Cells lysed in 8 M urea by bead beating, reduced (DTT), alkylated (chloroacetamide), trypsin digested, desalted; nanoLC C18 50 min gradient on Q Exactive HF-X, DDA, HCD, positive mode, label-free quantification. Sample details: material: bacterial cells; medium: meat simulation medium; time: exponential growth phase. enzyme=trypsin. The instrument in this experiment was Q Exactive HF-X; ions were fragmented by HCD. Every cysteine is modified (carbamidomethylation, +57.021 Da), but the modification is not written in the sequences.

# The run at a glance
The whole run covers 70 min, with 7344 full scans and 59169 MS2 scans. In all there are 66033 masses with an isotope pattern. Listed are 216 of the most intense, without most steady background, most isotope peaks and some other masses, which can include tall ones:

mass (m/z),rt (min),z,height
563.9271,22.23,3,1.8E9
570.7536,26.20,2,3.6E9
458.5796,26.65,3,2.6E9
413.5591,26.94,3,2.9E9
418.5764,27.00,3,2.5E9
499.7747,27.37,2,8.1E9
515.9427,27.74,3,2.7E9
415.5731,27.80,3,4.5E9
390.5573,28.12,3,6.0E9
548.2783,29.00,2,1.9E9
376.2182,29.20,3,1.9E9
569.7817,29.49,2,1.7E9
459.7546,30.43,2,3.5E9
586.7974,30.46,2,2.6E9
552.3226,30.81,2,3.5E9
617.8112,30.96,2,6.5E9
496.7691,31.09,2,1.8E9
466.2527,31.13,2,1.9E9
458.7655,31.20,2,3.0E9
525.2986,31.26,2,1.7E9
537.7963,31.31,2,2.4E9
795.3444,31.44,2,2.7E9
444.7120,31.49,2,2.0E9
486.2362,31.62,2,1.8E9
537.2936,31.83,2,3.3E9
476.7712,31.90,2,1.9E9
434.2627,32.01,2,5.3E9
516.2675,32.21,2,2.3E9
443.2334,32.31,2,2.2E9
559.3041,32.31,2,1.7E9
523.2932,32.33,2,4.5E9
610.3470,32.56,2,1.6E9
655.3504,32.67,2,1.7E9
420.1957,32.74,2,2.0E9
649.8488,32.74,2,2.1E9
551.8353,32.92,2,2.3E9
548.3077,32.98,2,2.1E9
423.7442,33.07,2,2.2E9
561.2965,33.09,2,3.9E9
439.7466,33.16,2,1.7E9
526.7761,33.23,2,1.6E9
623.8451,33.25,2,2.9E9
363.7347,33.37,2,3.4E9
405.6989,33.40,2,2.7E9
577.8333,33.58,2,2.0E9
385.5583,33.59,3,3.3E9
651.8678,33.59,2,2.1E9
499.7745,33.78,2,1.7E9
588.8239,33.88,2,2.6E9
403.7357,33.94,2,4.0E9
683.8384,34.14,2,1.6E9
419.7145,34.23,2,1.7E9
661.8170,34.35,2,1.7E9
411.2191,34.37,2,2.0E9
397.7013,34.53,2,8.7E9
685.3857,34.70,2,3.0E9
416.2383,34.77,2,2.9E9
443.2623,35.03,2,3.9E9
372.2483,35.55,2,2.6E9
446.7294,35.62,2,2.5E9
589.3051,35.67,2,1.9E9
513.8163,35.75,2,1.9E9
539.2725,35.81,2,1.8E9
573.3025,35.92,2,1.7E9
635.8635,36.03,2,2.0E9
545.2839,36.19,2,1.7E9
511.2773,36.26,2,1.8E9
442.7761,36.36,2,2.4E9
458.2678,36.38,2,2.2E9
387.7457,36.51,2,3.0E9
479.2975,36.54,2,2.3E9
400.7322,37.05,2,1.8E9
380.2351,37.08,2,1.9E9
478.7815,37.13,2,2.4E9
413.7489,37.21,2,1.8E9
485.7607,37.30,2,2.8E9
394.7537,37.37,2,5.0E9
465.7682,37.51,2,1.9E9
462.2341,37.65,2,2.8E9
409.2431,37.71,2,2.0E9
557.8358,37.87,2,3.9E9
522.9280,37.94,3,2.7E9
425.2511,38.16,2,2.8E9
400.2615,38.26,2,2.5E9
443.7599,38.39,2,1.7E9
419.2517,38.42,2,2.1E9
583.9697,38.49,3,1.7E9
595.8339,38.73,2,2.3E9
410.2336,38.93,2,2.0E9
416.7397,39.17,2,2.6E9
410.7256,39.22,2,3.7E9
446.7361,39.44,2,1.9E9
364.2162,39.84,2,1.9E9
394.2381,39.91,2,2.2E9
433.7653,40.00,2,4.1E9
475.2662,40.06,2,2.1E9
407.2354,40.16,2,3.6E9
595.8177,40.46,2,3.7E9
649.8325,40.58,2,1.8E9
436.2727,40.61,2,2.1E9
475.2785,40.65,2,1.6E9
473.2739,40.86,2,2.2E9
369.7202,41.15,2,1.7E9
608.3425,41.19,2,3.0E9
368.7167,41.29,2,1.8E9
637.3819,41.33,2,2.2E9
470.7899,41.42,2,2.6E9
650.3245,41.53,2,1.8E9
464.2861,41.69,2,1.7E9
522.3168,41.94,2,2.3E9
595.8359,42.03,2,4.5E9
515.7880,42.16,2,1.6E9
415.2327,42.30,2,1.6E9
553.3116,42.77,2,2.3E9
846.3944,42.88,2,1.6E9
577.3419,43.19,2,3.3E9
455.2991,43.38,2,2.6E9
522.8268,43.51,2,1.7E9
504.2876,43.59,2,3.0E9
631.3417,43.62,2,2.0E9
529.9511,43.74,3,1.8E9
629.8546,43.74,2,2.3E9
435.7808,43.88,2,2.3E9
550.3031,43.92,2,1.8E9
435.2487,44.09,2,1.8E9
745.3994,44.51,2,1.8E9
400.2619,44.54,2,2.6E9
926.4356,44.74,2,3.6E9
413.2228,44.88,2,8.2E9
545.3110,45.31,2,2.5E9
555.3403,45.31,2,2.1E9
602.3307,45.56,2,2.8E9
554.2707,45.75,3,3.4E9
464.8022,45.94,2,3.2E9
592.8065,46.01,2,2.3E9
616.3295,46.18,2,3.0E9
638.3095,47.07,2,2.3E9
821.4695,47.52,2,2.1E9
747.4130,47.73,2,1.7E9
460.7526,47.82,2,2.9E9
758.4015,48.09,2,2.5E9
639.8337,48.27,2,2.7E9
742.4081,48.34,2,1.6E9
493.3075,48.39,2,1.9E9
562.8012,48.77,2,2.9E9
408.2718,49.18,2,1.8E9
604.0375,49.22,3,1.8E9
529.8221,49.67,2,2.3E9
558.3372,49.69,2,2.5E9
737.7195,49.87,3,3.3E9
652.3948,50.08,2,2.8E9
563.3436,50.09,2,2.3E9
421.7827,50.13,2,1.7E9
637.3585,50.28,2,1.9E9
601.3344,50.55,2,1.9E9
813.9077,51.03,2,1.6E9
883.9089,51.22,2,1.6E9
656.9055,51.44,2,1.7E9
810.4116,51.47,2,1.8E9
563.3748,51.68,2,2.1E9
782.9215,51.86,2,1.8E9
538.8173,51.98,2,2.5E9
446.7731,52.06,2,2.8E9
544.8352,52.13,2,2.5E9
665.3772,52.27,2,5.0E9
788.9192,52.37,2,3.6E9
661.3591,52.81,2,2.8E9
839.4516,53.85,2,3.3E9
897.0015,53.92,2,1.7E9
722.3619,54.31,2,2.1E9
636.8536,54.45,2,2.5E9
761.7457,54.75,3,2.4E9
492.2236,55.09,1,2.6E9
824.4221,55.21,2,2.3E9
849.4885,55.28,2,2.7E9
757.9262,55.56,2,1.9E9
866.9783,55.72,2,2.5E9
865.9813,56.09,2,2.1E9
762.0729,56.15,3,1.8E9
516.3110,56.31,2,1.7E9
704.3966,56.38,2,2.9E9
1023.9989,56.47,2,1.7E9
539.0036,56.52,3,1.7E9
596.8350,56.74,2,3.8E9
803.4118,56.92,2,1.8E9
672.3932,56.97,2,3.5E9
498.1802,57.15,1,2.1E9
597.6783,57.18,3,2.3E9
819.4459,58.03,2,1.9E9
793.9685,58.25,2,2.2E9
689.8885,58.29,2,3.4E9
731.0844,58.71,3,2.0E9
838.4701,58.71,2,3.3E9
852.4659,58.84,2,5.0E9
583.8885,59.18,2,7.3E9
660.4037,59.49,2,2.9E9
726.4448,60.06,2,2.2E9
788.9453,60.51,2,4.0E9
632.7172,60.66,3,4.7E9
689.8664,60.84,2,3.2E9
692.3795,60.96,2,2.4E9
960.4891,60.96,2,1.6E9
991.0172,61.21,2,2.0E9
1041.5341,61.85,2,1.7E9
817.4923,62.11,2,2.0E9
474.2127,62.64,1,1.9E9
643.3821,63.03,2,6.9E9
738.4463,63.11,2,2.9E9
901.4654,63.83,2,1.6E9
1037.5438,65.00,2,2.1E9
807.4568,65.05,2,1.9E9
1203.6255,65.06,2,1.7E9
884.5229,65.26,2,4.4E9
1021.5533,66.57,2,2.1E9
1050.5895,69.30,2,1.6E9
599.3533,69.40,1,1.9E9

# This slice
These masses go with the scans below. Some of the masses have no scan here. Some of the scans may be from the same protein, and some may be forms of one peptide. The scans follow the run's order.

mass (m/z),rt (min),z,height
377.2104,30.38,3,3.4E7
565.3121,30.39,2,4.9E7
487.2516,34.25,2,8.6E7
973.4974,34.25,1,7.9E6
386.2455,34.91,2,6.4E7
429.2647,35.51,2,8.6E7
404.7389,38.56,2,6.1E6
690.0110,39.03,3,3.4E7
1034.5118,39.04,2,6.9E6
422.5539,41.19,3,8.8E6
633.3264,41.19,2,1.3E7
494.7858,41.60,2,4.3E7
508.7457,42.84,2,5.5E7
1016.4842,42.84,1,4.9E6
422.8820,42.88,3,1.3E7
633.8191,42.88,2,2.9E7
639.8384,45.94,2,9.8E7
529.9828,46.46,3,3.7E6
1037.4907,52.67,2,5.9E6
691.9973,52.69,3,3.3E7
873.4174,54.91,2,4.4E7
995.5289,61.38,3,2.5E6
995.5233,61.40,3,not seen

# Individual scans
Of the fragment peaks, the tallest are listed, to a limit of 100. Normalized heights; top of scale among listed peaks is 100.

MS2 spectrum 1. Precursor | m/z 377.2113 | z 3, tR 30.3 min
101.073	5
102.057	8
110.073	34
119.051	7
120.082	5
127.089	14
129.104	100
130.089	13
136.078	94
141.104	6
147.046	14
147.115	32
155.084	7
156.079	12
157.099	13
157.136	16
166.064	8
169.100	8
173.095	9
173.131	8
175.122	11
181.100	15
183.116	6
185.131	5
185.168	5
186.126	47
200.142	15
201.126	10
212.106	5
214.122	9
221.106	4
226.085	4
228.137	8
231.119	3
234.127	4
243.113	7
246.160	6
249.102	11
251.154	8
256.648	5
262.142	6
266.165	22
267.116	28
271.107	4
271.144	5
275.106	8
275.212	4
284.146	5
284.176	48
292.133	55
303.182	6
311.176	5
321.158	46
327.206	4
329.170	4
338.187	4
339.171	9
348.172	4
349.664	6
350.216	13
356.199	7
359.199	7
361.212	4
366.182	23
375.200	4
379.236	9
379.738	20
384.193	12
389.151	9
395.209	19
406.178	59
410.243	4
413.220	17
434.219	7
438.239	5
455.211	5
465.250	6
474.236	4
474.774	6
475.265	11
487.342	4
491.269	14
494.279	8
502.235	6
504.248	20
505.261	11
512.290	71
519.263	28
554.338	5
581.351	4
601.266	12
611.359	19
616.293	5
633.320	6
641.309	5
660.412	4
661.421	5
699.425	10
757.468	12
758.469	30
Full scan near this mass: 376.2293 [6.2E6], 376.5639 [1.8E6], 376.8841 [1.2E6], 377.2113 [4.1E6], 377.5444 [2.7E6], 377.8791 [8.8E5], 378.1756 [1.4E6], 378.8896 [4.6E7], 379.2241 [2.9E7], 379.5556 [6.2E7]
Peak assignments: 147.115 y1 +K, 284.176 y2 +H, 413.220 y3 +E, 512.290 y4 +V, 256.648 y4^2+, 611.359 y5 +V, 292.133 b2 +YQ, 406.178 b3 +N, 519.263 b4 +L, 129.104 y1-H2O, 130.089 y1-NH3, 266.165 y2-H2O, 395.209 y3-H2O, 494.279 y4-H2O, 474.774 y8-H2O^2+, 475.265 y8-NH3^2+, 275.106 b2-NH3, 389.151 b3-NH3, 502.235 b4-NH3, 491.269 a4, 327.206 internal NLV, 348.172 internal VEH-H2O, 356.199 internal QNL, 366.182 internal VEH, 465.250 internal VVEH, 101.073 Q immonium, 102.057 E immonium, 110.073 H immonium, 136.078 Y immonium
Candidates:
- YQNLVVEHK (confidence 0.99)

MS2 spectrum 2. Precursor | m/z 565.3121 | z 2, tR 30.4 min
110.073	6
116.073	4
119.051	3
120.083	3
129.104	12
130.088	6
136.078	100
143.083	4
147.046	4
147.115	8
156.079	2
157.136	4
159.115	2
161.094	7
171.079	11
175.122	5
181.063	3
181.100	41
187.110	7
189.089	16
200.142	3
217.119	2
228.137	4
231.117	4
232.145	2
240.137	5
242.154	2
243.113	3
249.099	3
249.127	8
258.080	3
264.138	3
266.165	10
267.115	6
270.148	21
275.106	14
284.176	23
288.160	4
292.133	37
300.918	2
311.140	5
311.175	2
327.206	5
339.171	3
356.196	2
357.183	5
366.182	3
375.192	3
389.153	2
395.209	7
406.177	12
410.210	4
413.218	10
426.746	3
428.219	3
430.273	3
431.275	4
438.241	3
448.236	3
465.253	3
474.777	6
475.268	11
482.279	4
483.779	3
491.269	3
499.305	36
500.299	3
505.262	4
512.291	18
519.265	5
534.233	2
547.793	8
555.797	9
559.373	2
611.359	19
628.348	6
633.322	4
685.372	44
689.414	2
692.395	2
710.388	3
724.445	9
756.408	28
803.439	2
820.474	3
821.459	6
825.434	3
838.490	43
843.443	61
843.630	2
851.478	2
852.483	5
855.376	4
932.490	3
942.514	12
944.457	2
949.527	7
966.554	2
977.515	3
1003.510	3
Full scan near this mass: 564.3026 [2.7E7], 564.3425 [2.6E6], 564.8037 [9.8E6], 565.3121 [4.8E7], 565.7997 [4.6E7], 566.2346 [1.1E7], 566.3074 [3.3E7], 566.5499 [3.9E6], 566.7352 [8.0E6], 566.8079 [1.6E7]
The same neutral mass as scan 1, at another charge and at about the same time. The peaks in common include that scan's b2, b3, b4, y1, y2, y3, y4 and y5.
Peak assignments: 147.115 y1 +K, 284.176 y2 +H, 413.218 y3 +E, 512.291 y4 +V, 611.359 y5 +V, 724.445 y6 +L, 838.490 y7 +N, 966.554 y8 +Q, 483.779 y8^2+, 292.133 b2 +YQ, 406.177 b3 +N, 519.265 b4 +L, 129.104 y1-H2O, 130.088 y1-NH3, 266.165 y2-H2O, 395.209 y3-H2O, 820.474 y7-H2O, 821.459 y7-NH3, 949.527 y8-NH3, 474.777 y8-H2O^2+, 475.268 y8-NH3^2+, 275.106 b2-NH3, 389.153 b3-NH3, 264.138 a2, 491.269 a4, 327.206 internal NLV, 356.196 internal QNL, 366.182 internal VEH, 465.253 internal VVEH, 110.073 H immonium, 136.078 Y immonium
Candidates:
- YQNLVVEHK (confidence 0.99)

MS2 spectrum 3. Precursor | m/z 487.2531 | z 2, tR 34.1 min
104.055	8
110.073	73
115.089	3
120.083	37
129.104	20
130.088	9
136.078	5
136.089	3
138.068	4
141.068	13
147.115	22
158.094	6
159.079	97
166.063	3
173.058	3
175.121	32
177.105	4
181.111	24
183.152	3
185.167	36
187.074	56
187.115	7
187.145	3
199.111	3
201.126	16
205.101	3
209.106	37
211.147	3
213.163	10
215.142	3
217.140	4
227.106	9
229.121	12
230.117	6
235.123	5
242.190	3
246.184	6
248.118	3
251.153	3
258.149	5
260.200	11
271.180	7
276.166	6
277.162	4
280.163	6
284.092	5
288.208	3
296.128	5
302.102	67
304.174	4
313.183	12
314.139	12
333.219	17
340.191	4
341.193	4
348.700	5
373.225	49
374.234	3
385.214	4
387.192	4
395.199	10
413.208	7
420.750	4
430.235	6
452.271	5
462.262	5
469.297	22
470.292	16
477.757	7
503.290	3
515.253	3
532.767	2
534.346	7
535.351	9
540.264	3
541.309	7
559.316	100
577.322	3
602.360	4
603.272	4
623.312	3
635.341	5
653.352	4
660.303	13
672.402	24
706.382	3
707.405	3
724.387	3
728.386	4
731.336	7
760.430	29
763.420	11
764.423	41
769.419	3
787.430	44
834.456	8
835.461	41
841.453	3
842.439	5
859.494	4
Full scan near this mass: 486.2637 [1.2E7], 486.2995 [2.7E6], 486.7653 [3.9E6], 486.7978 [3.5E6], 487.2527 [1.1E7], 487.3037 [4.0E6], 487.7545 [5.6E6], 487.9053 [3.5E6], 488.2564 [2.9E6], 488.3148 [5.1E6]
Peak assignments: 147.115 y1 +K, 246.184 y2 +V, 333.219 y3 +S, 462.262 y4 +E, 559.316 y5 +P, 280.163 y5^2+, 672.402 y6 +L, 787.430 y7 +D, 187.074 b2 +DA, 302.102 b3 +D, 129.104 y1-H2O, 130.088 y1-NH3, 541.309 y5-H2O, 769.419 y7-H2O, 385.214 y7-H2O^2+, 284.092 b3-H2O, 159.079 a2, 296.128 internal PES-H2O, 314.139 internal PES, 340.191 internal LPE, 413.208 internal PESV
Candidates:
- DADLPESVK (confidence 0.99)

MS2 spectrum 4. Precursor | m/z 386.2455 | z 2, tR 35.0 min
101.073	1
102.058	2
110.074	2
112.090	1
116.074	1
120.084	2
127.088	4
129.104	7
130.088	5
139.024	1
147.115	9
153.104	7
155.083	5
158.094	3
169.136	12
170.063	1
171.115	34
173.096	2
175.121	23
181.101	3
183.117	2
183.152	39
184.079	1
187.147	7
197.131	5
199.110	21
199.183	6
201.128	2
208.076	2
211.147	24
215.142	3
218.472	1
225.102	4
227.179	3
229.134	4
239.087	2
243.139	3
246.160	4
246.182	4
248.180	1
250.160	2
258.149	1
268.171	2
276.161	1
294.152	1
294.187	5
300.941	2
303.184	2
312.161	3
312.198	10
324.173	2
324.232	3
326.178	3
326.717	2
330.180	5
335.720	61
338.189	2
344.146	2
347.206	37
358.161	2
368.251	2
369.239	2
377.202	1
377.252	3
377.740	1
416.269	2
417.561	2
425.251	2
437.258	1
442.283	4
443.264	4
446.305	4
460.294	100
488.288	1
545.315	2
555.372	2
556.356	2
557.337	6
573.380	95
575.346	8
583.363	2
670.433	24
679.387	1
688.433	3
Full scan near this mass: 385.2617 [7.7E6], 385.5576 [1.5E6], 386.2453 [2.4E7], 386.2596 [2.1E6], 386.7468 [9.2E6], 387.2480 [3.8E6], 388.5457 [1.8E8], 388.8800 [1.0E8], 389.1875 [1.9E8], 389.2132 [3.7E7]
Peak assignments: 175.121 y1 +R, 246.160 y2 +A, 347.206 y3 +T, 460.294 y4 +L, 573.380 y5 +L, 670.433 y6 +P, 335.720 y6^2+, 199.110 b2 +TP, 312.198 b3 +L, 158.094 y1-NH3, 229.134 y2-NH3, 330.180 y3-NH3, 442.283 y4-H2O, 443.264 y4-NH3, 555.372 y5-H2O, 556.356 y5-NH3, 326.717 y6-H2O^2+, 181.101 b2-H2O, 294.187 b3-H2O, 171.115 a2, 155.083 internal TA-H2O, 173.096 internal TA, 183.152 internal PL-CO, 187.147 internal LT-CO, 197.131 internal LT-H2O, 199.183 internal LL-CO, 211.147 internal PL, 215.142 internal LT, 227.179 internal LL, 324.232 internal PLL, 112.090 R-NH3 immonium
Candidates:
- TPLLTAR (confidence 0.99)

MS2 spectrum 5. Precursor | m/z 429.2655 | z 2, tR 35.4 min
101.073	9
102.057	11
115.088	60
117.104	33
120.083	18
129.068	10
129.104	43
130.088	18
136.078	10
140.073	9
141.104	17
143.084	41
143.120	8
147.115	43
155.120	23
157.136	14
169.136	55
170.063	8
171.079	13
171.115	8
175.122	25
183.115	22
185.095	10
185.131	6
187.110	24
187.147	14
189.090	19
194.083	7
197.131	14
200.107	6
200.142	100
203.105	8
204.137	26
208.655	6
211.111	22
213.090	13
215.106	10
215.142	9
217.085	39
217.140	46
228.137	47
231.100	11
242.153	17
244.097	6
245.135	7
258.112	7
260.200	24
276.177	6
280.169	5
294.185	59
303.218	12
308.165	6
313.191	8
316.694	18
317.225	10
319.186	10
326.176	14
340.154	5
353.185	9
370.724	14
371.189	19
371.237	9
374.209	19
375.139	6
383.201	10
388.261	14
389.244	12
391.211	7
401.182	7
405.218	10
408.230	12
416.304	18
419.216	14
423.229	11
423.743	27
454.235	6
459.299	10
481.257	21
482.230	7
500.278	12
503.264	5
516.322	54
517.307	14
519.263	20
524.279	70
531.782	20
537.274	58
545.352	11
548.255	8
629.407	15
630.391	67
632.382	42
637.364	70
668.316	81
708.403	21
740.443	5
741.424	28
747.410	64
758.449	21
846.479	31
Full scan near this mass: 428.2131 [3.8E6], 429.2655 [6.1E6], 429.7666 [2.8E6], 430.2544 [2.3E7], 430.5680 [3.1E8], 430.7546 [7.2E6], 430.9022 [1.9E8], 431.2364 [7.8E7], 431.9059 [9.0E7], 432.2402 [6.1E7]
Peak assignments: 147.115 y1 +K, 260.200 y2 +L, 389.244 y3 +E, 517.307 y4 +Q, 630.391 y5 +I, 758.449 y6 +Q, 228.137 b2 +VQ, 129.104 y1-H2O, 130.088 y1-NH3, 371.237 y3-H2O, 500.278 y4-NH3, 740.443 y6-H2O, 741.424 y6-NH3, 370.724 y6-H2O^2+, 211.111 b2-NH3, 200.142 a2, 101.073 Q immonium, 102.057 E immonium
Candidates:
- VQIQELK (confidence 0.99)
Probable co-eluting peptide: ETLGAAIGK (2+, m/z 430.26): 204.137 y2, 231.100 b2, 317.225 y3, 388.261 y4, 459.299 y5, 516.322 y6, 629.407 y7

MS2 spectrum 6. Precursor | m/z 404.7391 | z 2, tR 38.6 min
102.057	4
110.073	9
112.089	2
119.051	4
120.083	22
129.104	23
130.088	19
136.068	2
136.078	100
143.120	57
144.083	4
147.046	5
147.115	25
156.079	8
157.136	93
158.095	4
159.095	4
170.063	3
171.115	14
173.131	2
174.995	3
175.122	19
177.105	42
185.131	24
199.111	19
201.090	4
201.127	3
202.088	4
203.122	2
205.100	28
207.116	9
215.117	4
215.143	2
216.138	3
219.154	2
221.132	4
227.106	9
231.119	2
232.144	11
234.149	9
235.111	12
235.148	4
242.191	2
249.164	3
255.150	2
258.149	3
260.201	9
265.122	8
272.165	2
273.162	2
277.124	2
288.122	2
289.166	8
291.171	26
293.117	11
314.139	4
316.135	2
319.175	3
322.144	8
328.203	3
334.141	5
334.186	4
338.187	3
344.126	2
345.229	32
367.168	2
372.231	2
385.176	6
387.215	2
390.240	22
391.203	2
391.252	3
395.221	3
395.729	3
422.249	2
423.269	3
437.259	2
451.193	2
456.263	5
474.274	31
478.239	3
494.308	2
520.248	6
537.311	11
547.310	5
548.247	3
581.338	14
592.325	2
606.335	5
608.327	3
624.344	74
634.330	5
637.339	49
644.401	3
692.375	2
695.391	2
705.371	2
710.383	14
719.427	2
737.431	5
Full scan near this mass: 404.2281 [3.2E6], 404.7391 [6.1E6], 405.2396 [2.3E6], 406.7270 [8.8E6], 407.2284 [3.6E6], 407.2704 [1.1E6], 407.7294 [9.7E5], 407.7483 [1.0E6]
Peak assignments: 147.115 y1 +K, 234.149 y2 +S, 291.171 y3 +G, 390.240 y4 +V, 537.311 y5 +F, 624.344 y6 +S, 737.431 y7 +L, 185.131 b2 +AL, 272.165 b3 +S, 129.104 y1-H2O, 130.088 y1-NH3, 216.138 y2-H2O, 273.162 y3-H2O, 372.231 y4-H2O, 606.335 y6-H2O, 157.136 a2, 395.729 precursor-H2O^2+, 391.203 internal SFVG, 120.083 F immonium
Candidates:
- ALSFVGSK (confidence 0.85)
- AISFVGSK (confidence 0.15)
The sequence fits with Ile and with Leu.

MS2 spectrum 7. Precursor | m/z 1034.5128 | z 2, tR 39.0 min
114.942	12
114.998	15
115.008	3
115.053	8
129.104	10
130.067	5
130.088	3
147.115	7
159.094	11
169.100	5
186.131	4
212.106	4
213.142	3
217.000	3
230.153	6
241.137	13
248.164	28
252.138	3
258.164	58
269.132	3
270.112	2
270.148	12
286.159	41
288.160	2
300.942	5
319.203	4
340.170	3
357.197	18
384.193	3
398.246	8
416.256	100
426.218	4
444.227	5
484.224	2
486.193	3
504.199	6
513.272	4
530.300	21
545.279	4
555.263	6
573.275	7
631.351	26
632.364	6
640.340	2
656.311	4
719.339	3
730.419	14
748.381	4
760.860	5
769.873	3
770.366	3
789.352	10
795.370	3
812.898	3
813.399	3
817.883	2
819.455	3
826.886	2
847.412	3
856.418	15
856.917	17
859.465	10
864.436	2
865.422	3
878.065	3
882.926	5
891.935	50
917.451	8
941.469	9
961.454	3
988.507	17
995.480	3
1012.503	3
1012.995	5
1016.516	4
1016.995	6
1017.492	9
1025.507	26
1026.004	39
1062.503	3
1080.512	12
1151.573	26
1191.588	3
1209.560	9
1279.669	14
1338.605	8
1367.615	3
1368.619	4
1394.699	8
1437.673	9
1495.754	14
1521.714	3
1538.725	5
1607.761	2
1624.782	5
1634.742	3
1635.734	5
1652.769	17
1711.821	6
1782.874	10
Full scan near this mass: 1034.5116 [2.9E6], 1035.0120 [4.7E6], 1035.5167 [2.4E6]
Peak assignments: 147.115 y1 +K, 248.164 y2 +T, 319.203 y3 +A, 416.256 y4 +P, 530.300 y5 +N, 631.351 y6 +T, 730.419 y7 +V, 859.465 y8 +E, 988.507 y9 +E, 1151.573 y10 +Y, 1279.669 y11 +K, 640.340 y11^2+, 1394.699 y12 +D, 1495.754 y13 +T, 748.381 y13^2+, 1624.782 y14 +E, 812.898 y14^2+, 1711.821 y15 +S, 856.418 y15^2+, 1782.874 y16 +A, 891.935 y16^2+, 941.469 y17^2+ +V, 286.159 b2 +WV, 357.197 b3 +A, 444.227 b4 +S, 573.275 b5 +E, 789.352 b7 +TD, 917.451 b8 +K, 1080.512 b9 +Y, 1209.560 b10 +E, 1338.605 b11 +E, 1437.673 b12 +V, 719.339 b12^2+, 1538.725 b13 +T, 1652.769 b14 +N, 826.886 b14^2+, 961.454 b17^2+ +PAT, 129.104 y1-H2O, 130.088 y1-NH3, 230.153 y2-H2O, 398.246 y4-H2O, 513.272 y5-NH3, 1607.761 y14-NH3, 847.412 y15-H2O^2+, 882.926 y16-H2O^2+, 426.218 b4-H2O, 555.263 b5-H2O, 656.311 b6-H2O, 1062.503 b9-H2O, 760.860 b13-H2O^2+, 1634.742 b14-H2O, 1635.734 b14-NH3, 817.883 b14-H2O^2+, 258.164 a2, 545.279 a5, 1025.507 precursor-H2O^2+, 1026.004 precursor-NH3^2+, 169.100 internal PA, 212.106 internal NP, 252.138 internal PAT-H2O, 270.148 internal PAT, 384.193 internal TNPA, 159.094 W immonium, 813.399 y14^2+ isotope, 856.917 y15^2+ isotope
Candidates:
- WVASETDKYEEVTNPATK (confidence 0.99)

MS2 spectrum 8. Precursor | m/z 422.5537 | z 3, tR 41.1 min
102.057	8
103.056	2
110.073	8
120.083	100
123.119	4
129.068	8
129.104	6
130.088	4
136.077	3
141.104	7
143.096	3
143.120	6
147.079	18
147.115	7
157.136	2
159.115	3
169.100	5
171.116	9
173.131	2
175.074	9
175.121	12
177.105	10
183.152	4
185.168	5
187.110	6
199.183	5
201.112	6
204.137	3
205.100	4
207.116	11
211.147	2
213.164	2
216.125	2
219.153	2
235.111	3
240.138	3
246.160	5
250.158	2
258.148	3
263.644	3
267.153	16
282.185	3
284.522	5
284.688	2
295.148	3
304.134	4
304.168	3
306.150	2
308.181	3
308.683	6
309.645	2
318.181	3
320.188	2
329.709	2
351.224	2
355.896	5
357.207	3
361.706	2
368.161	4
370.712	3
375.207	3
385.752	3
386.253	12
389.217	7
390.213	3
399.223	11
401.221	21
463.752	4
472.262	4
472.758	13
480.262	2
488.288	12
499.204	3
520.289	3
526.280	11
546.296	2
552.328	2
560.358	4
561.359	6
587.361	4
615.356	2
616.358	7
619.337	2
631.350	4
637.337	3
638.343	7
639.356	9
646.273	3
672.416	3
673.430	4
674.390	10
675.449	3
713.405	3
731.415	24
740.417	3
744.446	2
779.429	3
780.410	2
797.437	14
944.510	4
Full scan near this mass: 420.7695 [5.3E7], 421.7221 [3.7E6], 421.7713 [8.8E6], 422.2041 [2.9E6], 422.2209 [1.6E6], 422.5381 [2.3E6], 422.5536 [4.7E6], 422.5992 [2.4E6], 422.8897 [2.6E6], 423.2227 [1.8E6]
Peak assignments: 147.115 y1 +K, 204.137 y2 +G, 318.181 y3 +N, 389.217 y4 +A, 526.280 y5 +H, 263.644 y5^2+, 320.188 y6^2+ +L, 740.417 y7 +T, 370.712 y7^2+, 797.437 y8 +G, 399.223 y8^2+, 944.510 y9 +F, 472.758 y9^2+, 546.296 y10^2+ +F, 175.074 b2 +SS, 129.104 y1-H2O, 130.088 y1-NH3, 187.110 y2-NH3, 361.706 y7-H2O^2+, 779.429 y8-H2O, 780.410 y8-NH3, 390.213 y8-H2O^2+, 463.752 y9-H2O^2+, 304.134 b3-H2O, 147.079 a2, 177.105 internal FG-CO, 205.100 internal FG, 207.116 internal SF-CO, 235.111 internal SF, 267.153 internal FF-CO, 295.148 internal FF, 306.150 internal FGT, 110.073 H immonium, 120.083 F immonium
Candidates:
- SSFFGTLHANGK (confidence 0.99)

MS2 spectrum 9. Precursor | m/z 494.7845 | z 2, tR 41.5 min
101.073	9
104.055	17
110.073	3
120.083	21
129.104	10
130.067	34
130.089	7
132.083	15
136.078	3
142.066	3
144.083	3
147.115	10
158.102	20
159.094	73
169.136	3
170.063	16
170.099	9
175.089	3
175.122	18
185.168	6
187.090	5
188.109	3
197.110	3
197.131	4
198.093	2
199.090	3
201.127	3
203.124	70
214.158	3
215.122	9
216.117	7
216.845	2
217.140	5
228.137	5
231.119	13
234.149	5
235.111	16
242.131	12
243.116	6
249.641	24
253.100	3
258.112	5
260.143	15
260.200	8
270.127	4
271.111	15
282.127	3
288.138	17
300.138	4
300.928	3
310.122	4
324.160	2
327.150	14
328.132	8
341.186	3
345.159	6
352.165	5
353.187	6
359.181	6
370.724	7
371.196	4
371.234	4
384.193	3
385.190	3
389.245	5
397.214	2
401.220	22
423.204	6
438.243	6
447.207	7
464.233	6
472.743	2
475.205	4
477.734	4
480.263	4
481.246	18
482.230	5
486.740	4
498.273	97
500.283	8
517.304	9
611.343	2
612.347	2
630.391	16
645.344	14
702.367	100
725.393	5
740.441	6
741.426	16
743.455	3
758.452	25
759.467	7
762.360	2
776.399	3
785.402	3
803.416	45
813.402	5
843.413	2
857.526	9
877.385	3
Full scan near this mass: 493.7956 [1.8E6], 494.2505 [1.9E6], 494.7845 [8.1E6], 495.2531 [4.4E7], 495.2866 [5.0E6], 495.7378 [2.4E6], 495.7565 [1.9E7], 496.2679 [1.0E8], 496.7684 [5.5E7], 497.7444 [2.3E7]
Compared with scan 5, the neutral mass is about 131.04 Da heavier. The peaks in common include scan 5's y1, y2, y3, y4, y5 and y6. Shifted by that mass: that scan's b2 to 359.181 (b3 here).
Peak assignments: 147.115 y1 +K, 260.200 y2 +L, 389.245 y3 +E, 517.304 y4 +Q, 630.391 y5 +I, 758.452 y6 +Q, 857.526 y7 +V, 231.119 b2 +MV, 359.181 b3 +Q, 129.104 y1-H2O, 130.089 y1-NH3, 371.234 y3-H2O, 500.283 y4-NH3, 740.441 y6-H2O, 741.426 y6-NH3, 370.724 y6-H2O^2+, 203.124 a2, 353.187 internal IQE-H2O, 371.196 internal IQE, 101.073 Q immonium, 104.055 M immonium
Candidates:
- MVQIQELK (confidence 0.99)
Probable co-eluting peptide: WTGFPPER (2+, m/z 495.25): 175.122 y1, 288.138 b2, 345.159 b3, 401.220 y3, 498.273 y4, 645.344 y5, 702.367 y6, 803.416 y7

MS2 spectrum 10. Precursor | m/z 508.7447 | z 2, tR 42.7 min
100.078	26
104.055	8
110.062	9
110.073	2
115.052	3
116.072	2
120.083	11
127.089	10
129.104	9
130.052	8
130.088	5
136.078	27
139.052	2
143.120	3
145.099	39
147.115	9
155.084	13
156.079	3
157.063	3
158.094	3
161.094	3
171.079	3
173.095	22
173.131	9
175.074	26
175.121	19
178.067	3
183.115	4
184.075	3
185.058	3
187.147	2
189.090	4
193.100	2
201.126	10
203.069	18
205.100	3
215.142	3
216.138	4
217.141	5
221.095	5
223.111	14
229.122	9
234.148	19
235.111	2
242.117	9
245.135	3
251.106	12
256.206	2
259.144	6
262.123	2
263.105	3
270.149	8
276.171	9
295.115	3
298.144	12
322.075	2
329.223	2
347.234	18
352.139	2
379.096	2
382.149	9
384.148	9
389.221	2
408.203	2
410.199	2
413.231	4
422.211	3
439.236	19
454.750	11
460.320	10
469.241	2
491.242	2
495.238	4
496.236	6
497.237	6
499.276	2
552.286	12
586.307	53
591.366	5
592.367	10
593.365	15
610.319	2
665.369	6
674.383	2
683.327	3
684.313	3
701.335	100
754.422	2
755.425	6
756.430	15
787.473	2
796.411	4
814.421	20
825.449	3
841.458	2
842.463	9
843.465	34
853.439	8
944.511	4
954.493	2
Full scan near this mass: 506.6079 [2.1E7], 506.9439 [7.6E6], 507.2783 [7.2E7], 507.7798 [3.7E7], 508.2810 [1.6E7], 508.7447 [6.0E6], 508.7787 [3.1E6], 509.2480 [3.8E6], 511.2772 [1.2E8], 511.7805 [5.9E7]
Peak assignments: 175.121 y1 +R, 276.171 y2 +T, 439.236 y3 +Y, 586.307 y4 +F, 701.335 y5 +D, 814.421 y6 +I, 203.069 b2 +DS, 158.094 y1-NH3, 259.144 y2-NH3, 422.211 y3-NH3, 683.327 y5-H2O, 684.313 y5-NH3, 796.411 y6-H2O, 185.058 b2-H2O, 298.144 b3-H2O, 175.074 a2, 120.083 F immonium, 136.078 Y immonium
Candidates:
- DSIDFYTR (confidence 0.99)
Probable co-eluting peptide: ATSYMILSK (2+, m/z 507.28): 147.115 y1, 173.095 b2, 234.148 y2, 347.234 y3, 460.320 y4, 591.366 y5, 754.422 y6, 841.458 y7

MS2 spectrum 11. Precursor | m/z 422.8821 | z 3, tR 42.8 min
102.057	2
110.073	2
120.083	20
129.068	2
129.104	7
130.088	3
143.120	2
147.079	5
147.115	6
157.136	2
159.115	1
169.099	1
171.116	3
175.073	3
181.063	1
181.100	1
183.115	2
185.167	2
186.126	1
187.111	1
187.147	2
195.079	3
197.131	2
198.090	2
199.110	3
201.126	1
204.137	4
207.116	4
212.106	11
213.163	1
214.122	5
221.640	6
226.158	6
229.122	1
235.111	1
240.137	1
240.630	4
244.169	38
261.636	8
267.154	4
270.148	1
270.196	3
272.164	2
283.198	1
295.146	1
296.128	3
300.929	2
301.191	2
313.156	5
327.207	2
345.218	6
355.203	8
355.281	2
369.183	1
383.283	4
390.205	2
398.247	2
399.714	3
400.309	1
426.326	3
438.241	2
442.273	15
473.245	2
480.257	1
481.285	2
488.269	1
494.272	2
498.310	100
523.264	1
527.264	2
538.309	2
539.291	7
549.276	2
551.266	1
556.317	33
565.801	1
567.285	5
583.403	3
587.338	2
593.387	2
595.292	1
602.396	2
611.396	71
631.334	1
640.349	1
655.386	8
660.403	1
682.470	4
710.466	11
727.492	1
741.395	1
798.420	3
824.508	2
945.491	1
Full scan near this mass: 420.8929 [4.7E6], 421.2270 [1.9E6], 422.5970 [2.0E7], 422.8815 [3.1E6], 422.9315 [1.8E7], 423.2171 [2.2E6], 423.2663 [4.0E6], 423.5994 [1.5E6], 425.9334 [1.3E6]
Relative to scan 8, this peptide measures about 0.99 Da heavier. The peaks in common include that scan's b2, y1 and y2. Moved by the same mass, divided by the ion's charge: that scan's y4 to 390.205, y5 to 527.264, y7 to 741.395, y8 to 798.420, y8^2+ to 399.714.
Peak assignments: 147.115 y1 +K, 204.137 y2 +G, 390.205 y4 +AN(deam), 527.264 y5 +H, 640.349 y6 +L, 741.395 y7 +T, 798.420 y8 +G, 399.714 y8^2+, 945.491 y9 +F, 473.245 y9^2+, 175.073 b2 +SS, 129.104 y1-H2O, 130.088 y1-NH3, 186.126 y2-H2O, 187.111 y2-NH3, 147.079 a2, 110.073 H immonium, 120.083 F immonium
Candidates:
- SSFFGTLHAN(deam)GK (confidence 0.90)

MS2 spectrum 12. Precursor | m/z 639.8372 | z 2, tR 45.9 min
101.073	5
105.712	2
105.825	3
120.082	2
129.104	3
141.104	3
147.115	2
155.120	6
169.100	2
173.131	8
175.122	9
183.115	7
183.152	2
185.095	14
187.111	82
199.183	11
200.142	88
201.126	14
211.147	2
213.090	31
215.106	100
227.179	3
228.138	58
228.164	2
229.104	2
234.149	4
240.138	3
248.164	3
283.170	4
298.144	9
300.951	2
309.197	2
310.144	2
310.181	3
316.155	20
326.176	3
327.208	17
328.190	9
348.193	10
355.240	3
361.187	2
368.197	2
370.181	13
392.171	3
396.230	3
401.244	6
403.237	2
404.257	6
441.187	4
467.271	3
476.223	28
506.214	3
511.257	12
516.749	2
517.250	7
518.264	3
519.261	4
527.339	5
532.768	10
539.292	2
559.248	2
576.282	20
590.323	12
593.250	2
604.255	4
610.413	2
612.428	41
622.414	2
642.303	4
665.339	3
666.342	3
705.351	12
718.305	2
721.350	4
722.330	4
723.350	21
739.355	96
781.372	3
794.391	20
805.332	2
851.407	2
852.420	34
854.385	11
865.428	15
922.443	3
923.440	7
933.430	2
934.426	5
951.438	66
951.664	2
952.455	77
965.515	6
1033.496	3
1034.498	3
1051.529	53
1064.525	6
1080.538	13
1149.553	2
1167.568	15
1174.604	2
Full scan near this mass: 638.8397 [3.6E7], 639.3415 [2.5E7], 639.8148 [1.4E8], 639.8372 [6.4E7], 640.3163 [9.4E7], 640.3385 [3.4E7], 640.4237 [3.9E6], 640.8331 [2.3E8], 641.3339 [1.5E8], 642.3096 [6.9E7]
Peak assignments: 175.122 y1 +R, 361.187 y3 +GE, 519.261 y5 +SA, 576.282 y6 +G, 723.350 y7 +F, 794.391 y8 +A, 865.428 y9 +A, 952.455 y10 +S, 1051.529 y11 +V, 228.138 b2 +NI, 327.208 b3 +V, 1034.498 y11-NH3, 309.197 b3-H2O, 310.181 b3-NH3, 396.230 b4-H2O, 467.271 b5-H2O, 539.292 b6-NH3, 200.142 a2, 120.082 F immonium
Candidates:
- NIVSAAFGSAGER (confidence 0.99)
Probable co-eluting peptide: ISDIFDGEGVTK (2+, m/z 640.83): 147.115 y1, 201.126 b2, 248.164 y2, 316.155 b3, 404.257 y4, 590.323 y6, 705.351 y7, 852.420 y8, 934.426 b9, 1033.496 b10, 1080.538 y10, 1167.568 y11

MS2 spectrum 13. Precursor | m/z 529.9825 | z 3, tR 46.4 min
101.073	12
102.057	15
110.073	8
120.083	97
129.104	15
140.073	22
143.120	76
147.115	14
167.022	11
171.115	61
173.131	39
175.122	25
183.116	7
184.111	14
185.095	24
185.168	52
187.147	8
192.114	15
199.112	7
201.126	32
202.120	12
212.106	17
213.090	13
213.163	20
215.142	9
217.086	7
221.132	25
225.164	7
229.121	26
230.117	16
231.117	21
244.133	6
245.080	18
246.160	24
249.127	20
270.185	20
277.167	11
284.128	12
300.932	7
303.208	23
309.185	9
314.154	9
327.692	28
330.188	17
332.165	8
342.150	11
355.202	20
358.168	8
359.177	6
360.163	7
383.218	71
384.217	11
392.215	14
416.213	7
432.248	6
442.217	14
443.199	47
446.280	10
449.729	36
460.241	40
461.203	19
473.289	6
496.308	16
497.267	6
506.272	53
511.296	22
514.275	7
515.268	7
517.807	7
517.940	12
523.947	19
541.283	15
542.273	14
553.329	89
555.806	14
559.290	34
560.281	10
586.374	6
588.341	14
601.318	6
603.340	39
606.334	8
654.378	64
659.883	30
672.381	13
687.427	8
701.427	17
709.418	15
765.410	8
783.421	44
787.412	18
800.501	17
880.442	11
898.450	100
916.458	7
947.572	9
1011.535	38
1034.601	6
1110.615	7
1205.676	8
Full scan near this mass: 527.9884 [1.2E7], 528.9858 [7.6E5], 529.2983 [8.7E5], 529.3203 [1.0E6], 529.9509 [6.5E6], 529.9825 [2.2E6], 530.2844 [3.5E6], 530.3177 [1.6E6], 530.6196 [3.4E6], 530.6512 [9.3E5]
Peak assignments: 147.115 y1 +K, 460.241 y4 +PSE, 588.341 y5 +K, 701.427 y6 +L, 800.501 y7 +V, 947.572 y8 +F, 1034.601 y9 +S, 517.807 y9^2+, 1205.676 y11 +GN, 603.340 y11^2+, 659.883 y12^2+ +L, 709.418 y13^2+ +V, 171.115 b2 +AV, 270.185 b3 +V, 129.104 y1-H2O, 143.120 a2, 102.057 E immonium, 120.083 F immonium
Candidates:
- AVVLGNSFVLKPSEK (confidence 0.99)

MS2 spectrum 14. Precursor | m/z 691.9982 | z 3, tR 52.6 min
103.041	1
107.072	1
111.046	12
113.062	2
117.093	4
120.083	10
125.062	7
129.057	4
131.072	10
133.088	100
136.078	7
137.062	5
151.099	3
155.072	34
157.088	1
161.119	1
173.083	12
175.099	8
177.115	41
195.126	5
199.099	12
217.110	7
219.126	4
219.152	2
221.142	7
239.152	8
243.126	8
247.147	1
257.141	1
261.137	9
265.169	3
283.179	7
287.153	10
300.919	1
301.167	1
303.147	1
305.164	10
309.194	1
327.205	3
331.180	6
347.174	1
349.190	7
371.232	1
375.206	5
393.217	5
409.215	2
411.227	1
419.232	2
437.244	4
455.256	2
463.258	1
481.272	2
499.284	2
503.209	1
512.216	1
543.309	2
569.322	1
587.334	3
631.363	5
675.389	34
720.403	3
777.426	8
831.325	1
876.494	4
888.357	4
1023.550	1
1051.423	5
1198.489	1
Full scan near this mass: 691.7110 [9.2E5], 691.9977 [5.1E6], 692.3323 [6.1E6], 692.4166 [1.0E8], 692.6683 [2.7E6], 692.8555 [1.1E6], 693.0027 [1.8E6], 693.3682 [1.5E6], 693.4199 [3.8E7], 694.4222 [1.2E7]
Peak assignments: 409.215 y3 +FDK, 720.403 y6 +PTI, 777.426 y7 +G, 876.494 y8 +V, 888.357 b10, 1051.423 b11 +Y, 1198.489 b12 +F, 301.167 a3, 120.083 F immonium, 136.078 Y immonium
Candidates:
- DGRGEGSGDGYFVGPTIFDK (confidence 0.90)

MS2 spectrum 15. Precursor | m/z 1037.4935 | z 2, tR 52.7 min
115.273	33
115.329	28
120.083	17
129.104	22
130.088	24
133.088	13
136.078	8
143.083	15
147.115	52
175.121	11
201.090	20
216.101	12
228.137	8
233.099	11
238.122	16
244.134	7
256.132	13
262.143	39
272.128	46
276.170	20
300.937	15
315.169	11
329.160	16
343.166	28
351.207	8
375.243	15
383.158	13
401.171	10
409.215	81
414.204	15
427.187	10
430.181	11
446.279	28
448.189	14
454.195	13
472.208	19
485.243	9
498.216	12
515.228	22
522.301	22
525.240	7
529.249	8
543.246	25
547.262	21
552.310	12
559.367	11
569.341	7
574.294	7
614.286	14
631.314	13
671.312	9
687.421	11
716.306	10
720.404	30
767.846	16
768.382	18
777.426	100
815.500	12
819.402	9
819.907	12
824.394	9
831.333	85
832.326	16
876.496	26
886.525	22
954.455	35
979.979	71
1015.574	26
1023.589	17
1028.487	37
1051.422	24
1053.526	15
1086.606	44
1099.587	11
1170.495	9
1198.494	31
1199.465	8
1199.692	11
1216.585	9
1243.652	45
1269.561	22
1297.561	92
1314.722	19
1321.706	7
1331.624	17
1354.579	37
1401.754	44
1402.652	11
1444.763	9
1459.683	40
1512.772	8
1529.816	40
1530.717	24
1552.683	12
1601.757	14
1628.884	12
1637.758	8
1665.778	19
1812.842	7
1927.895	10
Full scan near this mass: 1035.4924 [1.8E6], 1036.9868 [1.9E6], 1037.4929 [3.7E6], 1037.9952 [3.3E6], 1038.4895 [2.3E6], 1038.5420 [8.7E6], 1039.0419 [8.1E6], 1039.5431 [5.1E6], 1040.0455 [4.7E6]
Same neutral mass as scan 14, at another charge and at about the same time. The peaks in common include scan 14's b11, b12, y3, y6, y7 and y8.
Peak assignments: 147.115 y1 +K, 262.143 y2 +D, 409.215 y3 +F, 522.301 y4 +I, 720.404 y6 +PT, 777.426 y7 +G, 876.496 y8 +V, 1243.652 y11 +GYF, 979.979 y19^2+, 329.160 b3 +DGR, 515.228 b5 +GE, 716.306 b8 +GSG, 831.333 b9 +D, 1051.422 b11 +GY, 1198.494 b12 +F, 1297.561 b13 +V, 1354.579 b14 +G, 1552.683 b16 +PT, 1665.778 b17 +I, 1812.842 b18 +F, 129.104 y1-H2O, 130.088 y1-NH3, 244.134 y2-H2O, 767.846 b16-H2O^2+, 1170.495 a12, 1269.561 a13, 1028.487 precursor-H2O^2+, 238.122 internal GPT-H2O, 256.132 internal GPT, 574.294 internal PTIFD, 120.083 F immonium, 136.078 Y immonium
Candidates:
- DGRGEGSGDGYFVGPTIFDK (confidence 0.99)

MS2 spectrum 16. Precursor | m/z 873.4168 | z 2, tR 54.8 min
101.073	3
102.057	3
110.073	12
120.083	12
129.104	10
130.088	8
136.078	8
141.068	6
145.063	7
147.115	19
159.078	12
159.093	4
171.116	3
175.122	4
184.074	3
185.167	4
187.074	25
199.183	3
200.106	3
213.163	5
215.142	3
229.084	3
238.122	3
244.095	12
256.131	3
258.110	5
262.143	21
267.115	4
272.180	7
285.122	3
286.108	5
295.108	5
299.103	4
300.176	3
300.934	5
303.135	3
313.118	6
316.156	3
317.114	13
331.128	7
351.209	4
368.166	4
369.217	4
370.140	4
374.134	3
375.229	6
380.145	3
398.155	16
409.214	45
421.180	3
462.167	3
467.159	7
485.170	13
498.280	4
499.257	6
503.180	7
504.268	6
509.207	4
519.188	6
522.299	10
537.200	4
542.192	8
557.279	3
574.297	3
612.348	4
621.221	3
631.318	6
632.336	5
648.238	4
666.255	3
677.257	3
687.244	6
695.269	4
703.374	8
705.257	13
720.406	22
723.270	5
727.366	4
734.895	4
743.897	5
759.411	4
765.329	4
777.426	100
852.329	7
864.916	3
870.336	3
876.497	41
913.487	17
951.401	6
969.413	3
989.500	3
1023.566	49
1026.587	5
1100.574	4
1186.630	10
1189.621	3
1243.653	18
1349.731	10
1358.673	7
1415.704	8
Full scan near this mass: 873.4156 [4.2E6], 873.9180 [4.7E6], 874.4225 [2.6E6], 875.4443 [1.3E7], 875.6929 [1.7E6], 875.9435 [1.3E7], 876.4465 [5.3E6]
Relative to scan 15, this peptide measures about 328.15 Da lighter. The peaks in common include scan 15's y1, y2, y3, y4, y6, y7, y8 and y11. Moved by the same mass: that scan's b5 to 187.074 (b2 here), b9 to 503.180 (b6 here), b11 to 723.270 (b8 here), b12 to 870.336 (b9 here), b13 to 969.413 (b10 here).
Peak assignments: 147.115 y1 +K, 262.143 y2 +D, 409.214 y3 +F, 522.299 y4 +I, 720.406 y6 +PT, 777.426 y7 +G, 876.497 y8 +V, 1023.566 y9 +F, 1186.630 y10 +Y, 1243.653 y11 +G, 1358.673 y12 +D, 1415.704 y13 +G, 187.074 b2 +GE, 244.095 b3 +G, 331.128 b4 +S, 503.180 b6 +GD, 723.270 b8 +GY, 870.336 b9 +F, 969.413 b10 +V, 129.104 y1-H2O, 130.088 y1-NH3, 703.374 y6-NH3, 759.411 y7-H2O, 313.118 b4-H2O, 370.140 b5-H2O, 485.170 b6-H2O, 542.192 b7-H2O, 705.257 b8-H2O, 852.329 b9-H2O, 951.401 b10-H2O, 159.078 a2, 303.135 a4, 695.269 a8, 145.063 internal GS, 215.142 internal TI, 238.122 internal GPT-H2O, 256.131 internal GPT, 317.114 internal GSGD, 368.166 internal GYF, 369.217 internal GPTI, 574.297 internal PTIFD, 102.057 E immonium, 120.083 F immonium, 136.078 Y immonium
Candidates:
- GEGSGDGYFVGPTIFDK (confidence 0.99)

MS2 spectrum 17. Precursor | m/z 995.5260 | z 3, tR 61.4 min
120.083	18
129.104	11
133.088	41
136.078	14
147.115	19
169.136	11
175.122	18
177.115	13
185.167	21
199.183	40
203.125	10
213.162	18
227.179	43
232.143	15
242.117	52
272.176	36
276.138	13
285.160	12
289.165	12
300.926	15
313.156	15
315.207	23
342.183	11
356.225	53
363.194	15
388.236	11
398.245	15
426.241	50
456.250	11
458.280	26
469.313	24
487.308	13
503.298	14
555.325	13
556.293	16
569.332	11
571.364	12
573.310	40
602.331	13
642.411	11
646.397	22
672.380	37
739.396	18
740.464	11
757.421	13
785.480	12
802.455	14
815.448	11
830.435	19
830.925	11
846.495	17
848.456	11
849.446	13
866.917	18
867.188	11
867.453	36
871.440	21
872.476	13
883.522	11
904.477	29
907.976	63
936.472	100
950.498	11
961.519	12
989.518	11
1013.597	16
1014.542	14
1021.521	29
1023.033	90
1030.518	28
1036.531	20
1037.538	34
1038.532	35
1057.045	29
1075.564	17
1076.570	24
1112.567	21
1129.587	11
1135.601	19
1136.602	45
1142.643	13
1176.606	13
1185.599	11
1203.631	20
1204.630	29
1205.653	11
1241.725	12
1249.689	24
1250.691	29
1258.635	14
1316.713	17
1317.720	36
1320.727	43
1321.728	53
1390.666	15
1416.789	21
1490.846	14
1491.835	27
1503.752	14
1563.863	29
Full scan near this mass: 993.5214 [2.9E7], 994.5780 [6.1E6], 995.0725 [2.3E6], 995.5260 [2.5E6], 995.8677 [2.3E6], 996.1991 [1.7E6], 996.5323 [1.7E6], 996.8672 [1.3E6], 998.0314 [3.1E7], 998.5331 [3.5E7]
Peak assignments: 175.122 y1 +R, 289.165 y2 +N, 388.236 y3 +V, 487.308 y4 +V, 602.331 y5 +D, 739.396 y6 +H, 867.453 y8 +GA, 1030.518 y9 +Y, 1129.587 y10 +V, 1390.666 y12 +NM(ox), 1503.752 y13 +L, 830.435 y15^2+ +GV, 936.472 y17^2+ +PD, 1021.521 y19^2+ +GL, 1057.045 y20^2+ +A, 1258.635 y23^2+ +FQQ, 227.179 b2 +LI, 356.225 b3 +E, 469.313 b4 +L, 849.446 y8-H2O, 1112.567 y10-NH3, 556.293 y10-H2O^2+, 1176.606 y22-NH3^2+, 199.183 a2, 989.518 precursor-H2O^3+, 120.083 F immonium, 136.078 Y immonium
Candidates:
- LIELFQQAGLPDGVLNM(ox)VYGAHDVVNR (confidence 0.99)

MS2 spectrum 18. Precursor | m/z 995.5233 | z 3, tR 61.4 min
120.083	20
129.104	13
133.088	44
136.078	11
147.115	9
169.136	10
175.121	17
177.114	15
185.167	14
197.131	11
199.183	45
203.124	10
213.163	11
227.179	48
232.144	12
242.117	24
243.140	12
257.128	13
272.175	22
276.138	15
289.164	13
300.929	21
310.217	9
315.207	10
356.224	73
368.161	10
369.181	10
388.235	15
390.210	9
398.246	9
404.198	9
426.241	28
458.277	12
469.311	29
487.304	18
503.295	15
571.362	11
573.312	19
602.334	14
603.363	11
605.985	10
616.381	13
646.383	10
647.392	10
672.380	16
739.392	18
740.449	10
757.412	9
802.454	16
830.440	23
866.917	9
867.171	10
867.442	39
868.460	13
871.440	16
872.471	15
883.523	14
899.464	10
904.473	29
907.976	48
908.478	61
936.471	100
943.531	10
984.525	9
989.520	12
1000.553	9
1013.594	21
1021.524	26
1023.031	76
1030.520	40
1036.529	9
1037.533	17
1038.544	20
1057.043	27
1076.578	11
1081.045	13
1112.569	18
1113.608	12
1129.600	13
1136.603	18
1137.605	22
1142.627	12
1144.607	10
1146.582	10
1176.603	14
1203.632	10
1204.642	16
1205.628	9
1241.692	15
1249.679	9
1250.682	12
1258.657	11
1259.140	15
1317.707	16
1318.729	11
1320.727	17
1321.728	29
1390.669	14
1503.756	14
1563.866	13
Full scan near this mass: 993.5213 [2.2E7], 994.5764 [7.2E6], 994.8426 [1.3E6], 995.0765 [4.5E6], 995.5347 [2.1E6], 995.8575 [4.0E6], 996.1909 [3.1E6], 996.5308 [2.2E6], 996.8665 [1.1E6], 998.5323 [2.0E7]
Same precursor as scan 17 and at about the same time. Shared peaks include scan 17's y9, y10, y12, y13, y15^2+, y17^2+, y19^2+ and y20^2+.
Peak assignments: 175.121 y1 +R, 289.164 y2 +N, 388.235 y3 +V, 487.304 y4 +V, 602.334 y5 +D, 739.392 y6 +H, 1030.520 y9 +YGA, 1129.600 y10 +V, 1390.669 y12 +NM(ox), 1503.756 y13 +L, 830.440 y15^2+ +GV, 936.471 y17^2+ +PD, 1021.524 y19^2+ +GL, 1057.043 y20^2+ +A, 227.179 b2 +LI, 356.224 b3 +E, 469.311 b4 +L, 616.381 b5 +F, 943.531 b8 +QQA, 1000.553 b9 +G, 1112.569 y10-NH3, 904.473 y17-CH4SO^2+, 1176.603 y22-NH3^2+, 199.183 a2, 989.520 precursor-H2O^3+, 257.128 internal QAG, 369.181 internal PDGV, 390.210 internal ELF, 404.198 internal FQQ, 503.295 internal IELF, 120.083 F immonium, 136.078 Y immonium
Candidates:
- LIELFQQAGLPDGVLNM(ox)VYGAHDVVNR (confidence 0.90)

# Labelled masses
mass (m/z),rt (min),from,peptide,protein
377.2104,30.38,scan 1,YQNLVVEHK,mmsA
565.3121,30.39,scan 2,YQNLVVEHK,mmsA
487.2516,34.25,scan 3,DADLPESVK,mmsA
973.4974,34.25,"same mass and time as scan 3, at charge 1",DADLPESVK,mmsA
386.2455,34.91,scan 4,TPLLTAR,mmsA
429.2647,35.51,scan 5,VQIQELK,mmsA
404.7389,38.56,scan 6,ALSFVGSK,mmsA
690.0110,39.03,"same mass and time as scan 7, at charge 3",WVASETDKYEEVTNPATK,mmsA
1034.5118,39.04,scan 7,WVASETDKYEEVTNPATK,mmsA
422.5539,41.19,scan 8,SSFFGTLHANGK,mmsA
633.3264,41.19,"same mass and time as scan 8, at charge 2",SSFFGTLHANGK,mmsA
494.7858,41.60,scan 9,MVQIQELK,mmsA
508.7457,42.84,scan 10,DSIDFYTR,mmsA
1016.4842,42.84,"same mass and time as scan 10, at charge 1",DSIDFYTR,mmsA
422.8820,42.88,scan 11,SSFFGTLHAN(deam)GK,mmsA
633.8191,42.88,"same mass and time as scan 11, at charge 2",SSFFGTLHAN(deam)GK,mmsA
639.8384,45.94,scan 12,NIVSAAFGSAGER,mmsA
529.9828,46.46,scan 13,AVVLGNSFVLKPSEK,mmsA
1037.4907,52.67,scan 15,DGRGEGSGDGYFVGPTIFDK,mmsA
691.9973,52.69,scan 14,DGRGEGSGDGYFVGPTIFDK,mmsA
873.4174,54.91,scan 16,GEGSGDGYFVGPTIFDK,mmsA
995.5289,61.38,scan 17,LIELFQQAGLPDGVLNM(ox)VYGAHDVVNR,mmsA
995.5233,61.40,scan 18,LIELFQQAGLPDGVLNM(ox)VYGAHDVVNR,mmsA

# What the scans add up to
- Scans 1, 2, 3, 4, 5, 6, 7, 8, 9, 10, 11, 12, 13, 14, 15, 16, 17 and 18: 14 peptides of Malonate-semialdehyde dehydrogenase (mmsA, A0A1D2LHN9). These scans cover residues 1-8, 15-32, 75-83, 166-214, 223-230, 262-283, 352-371 and 454-473 of its 486 residues.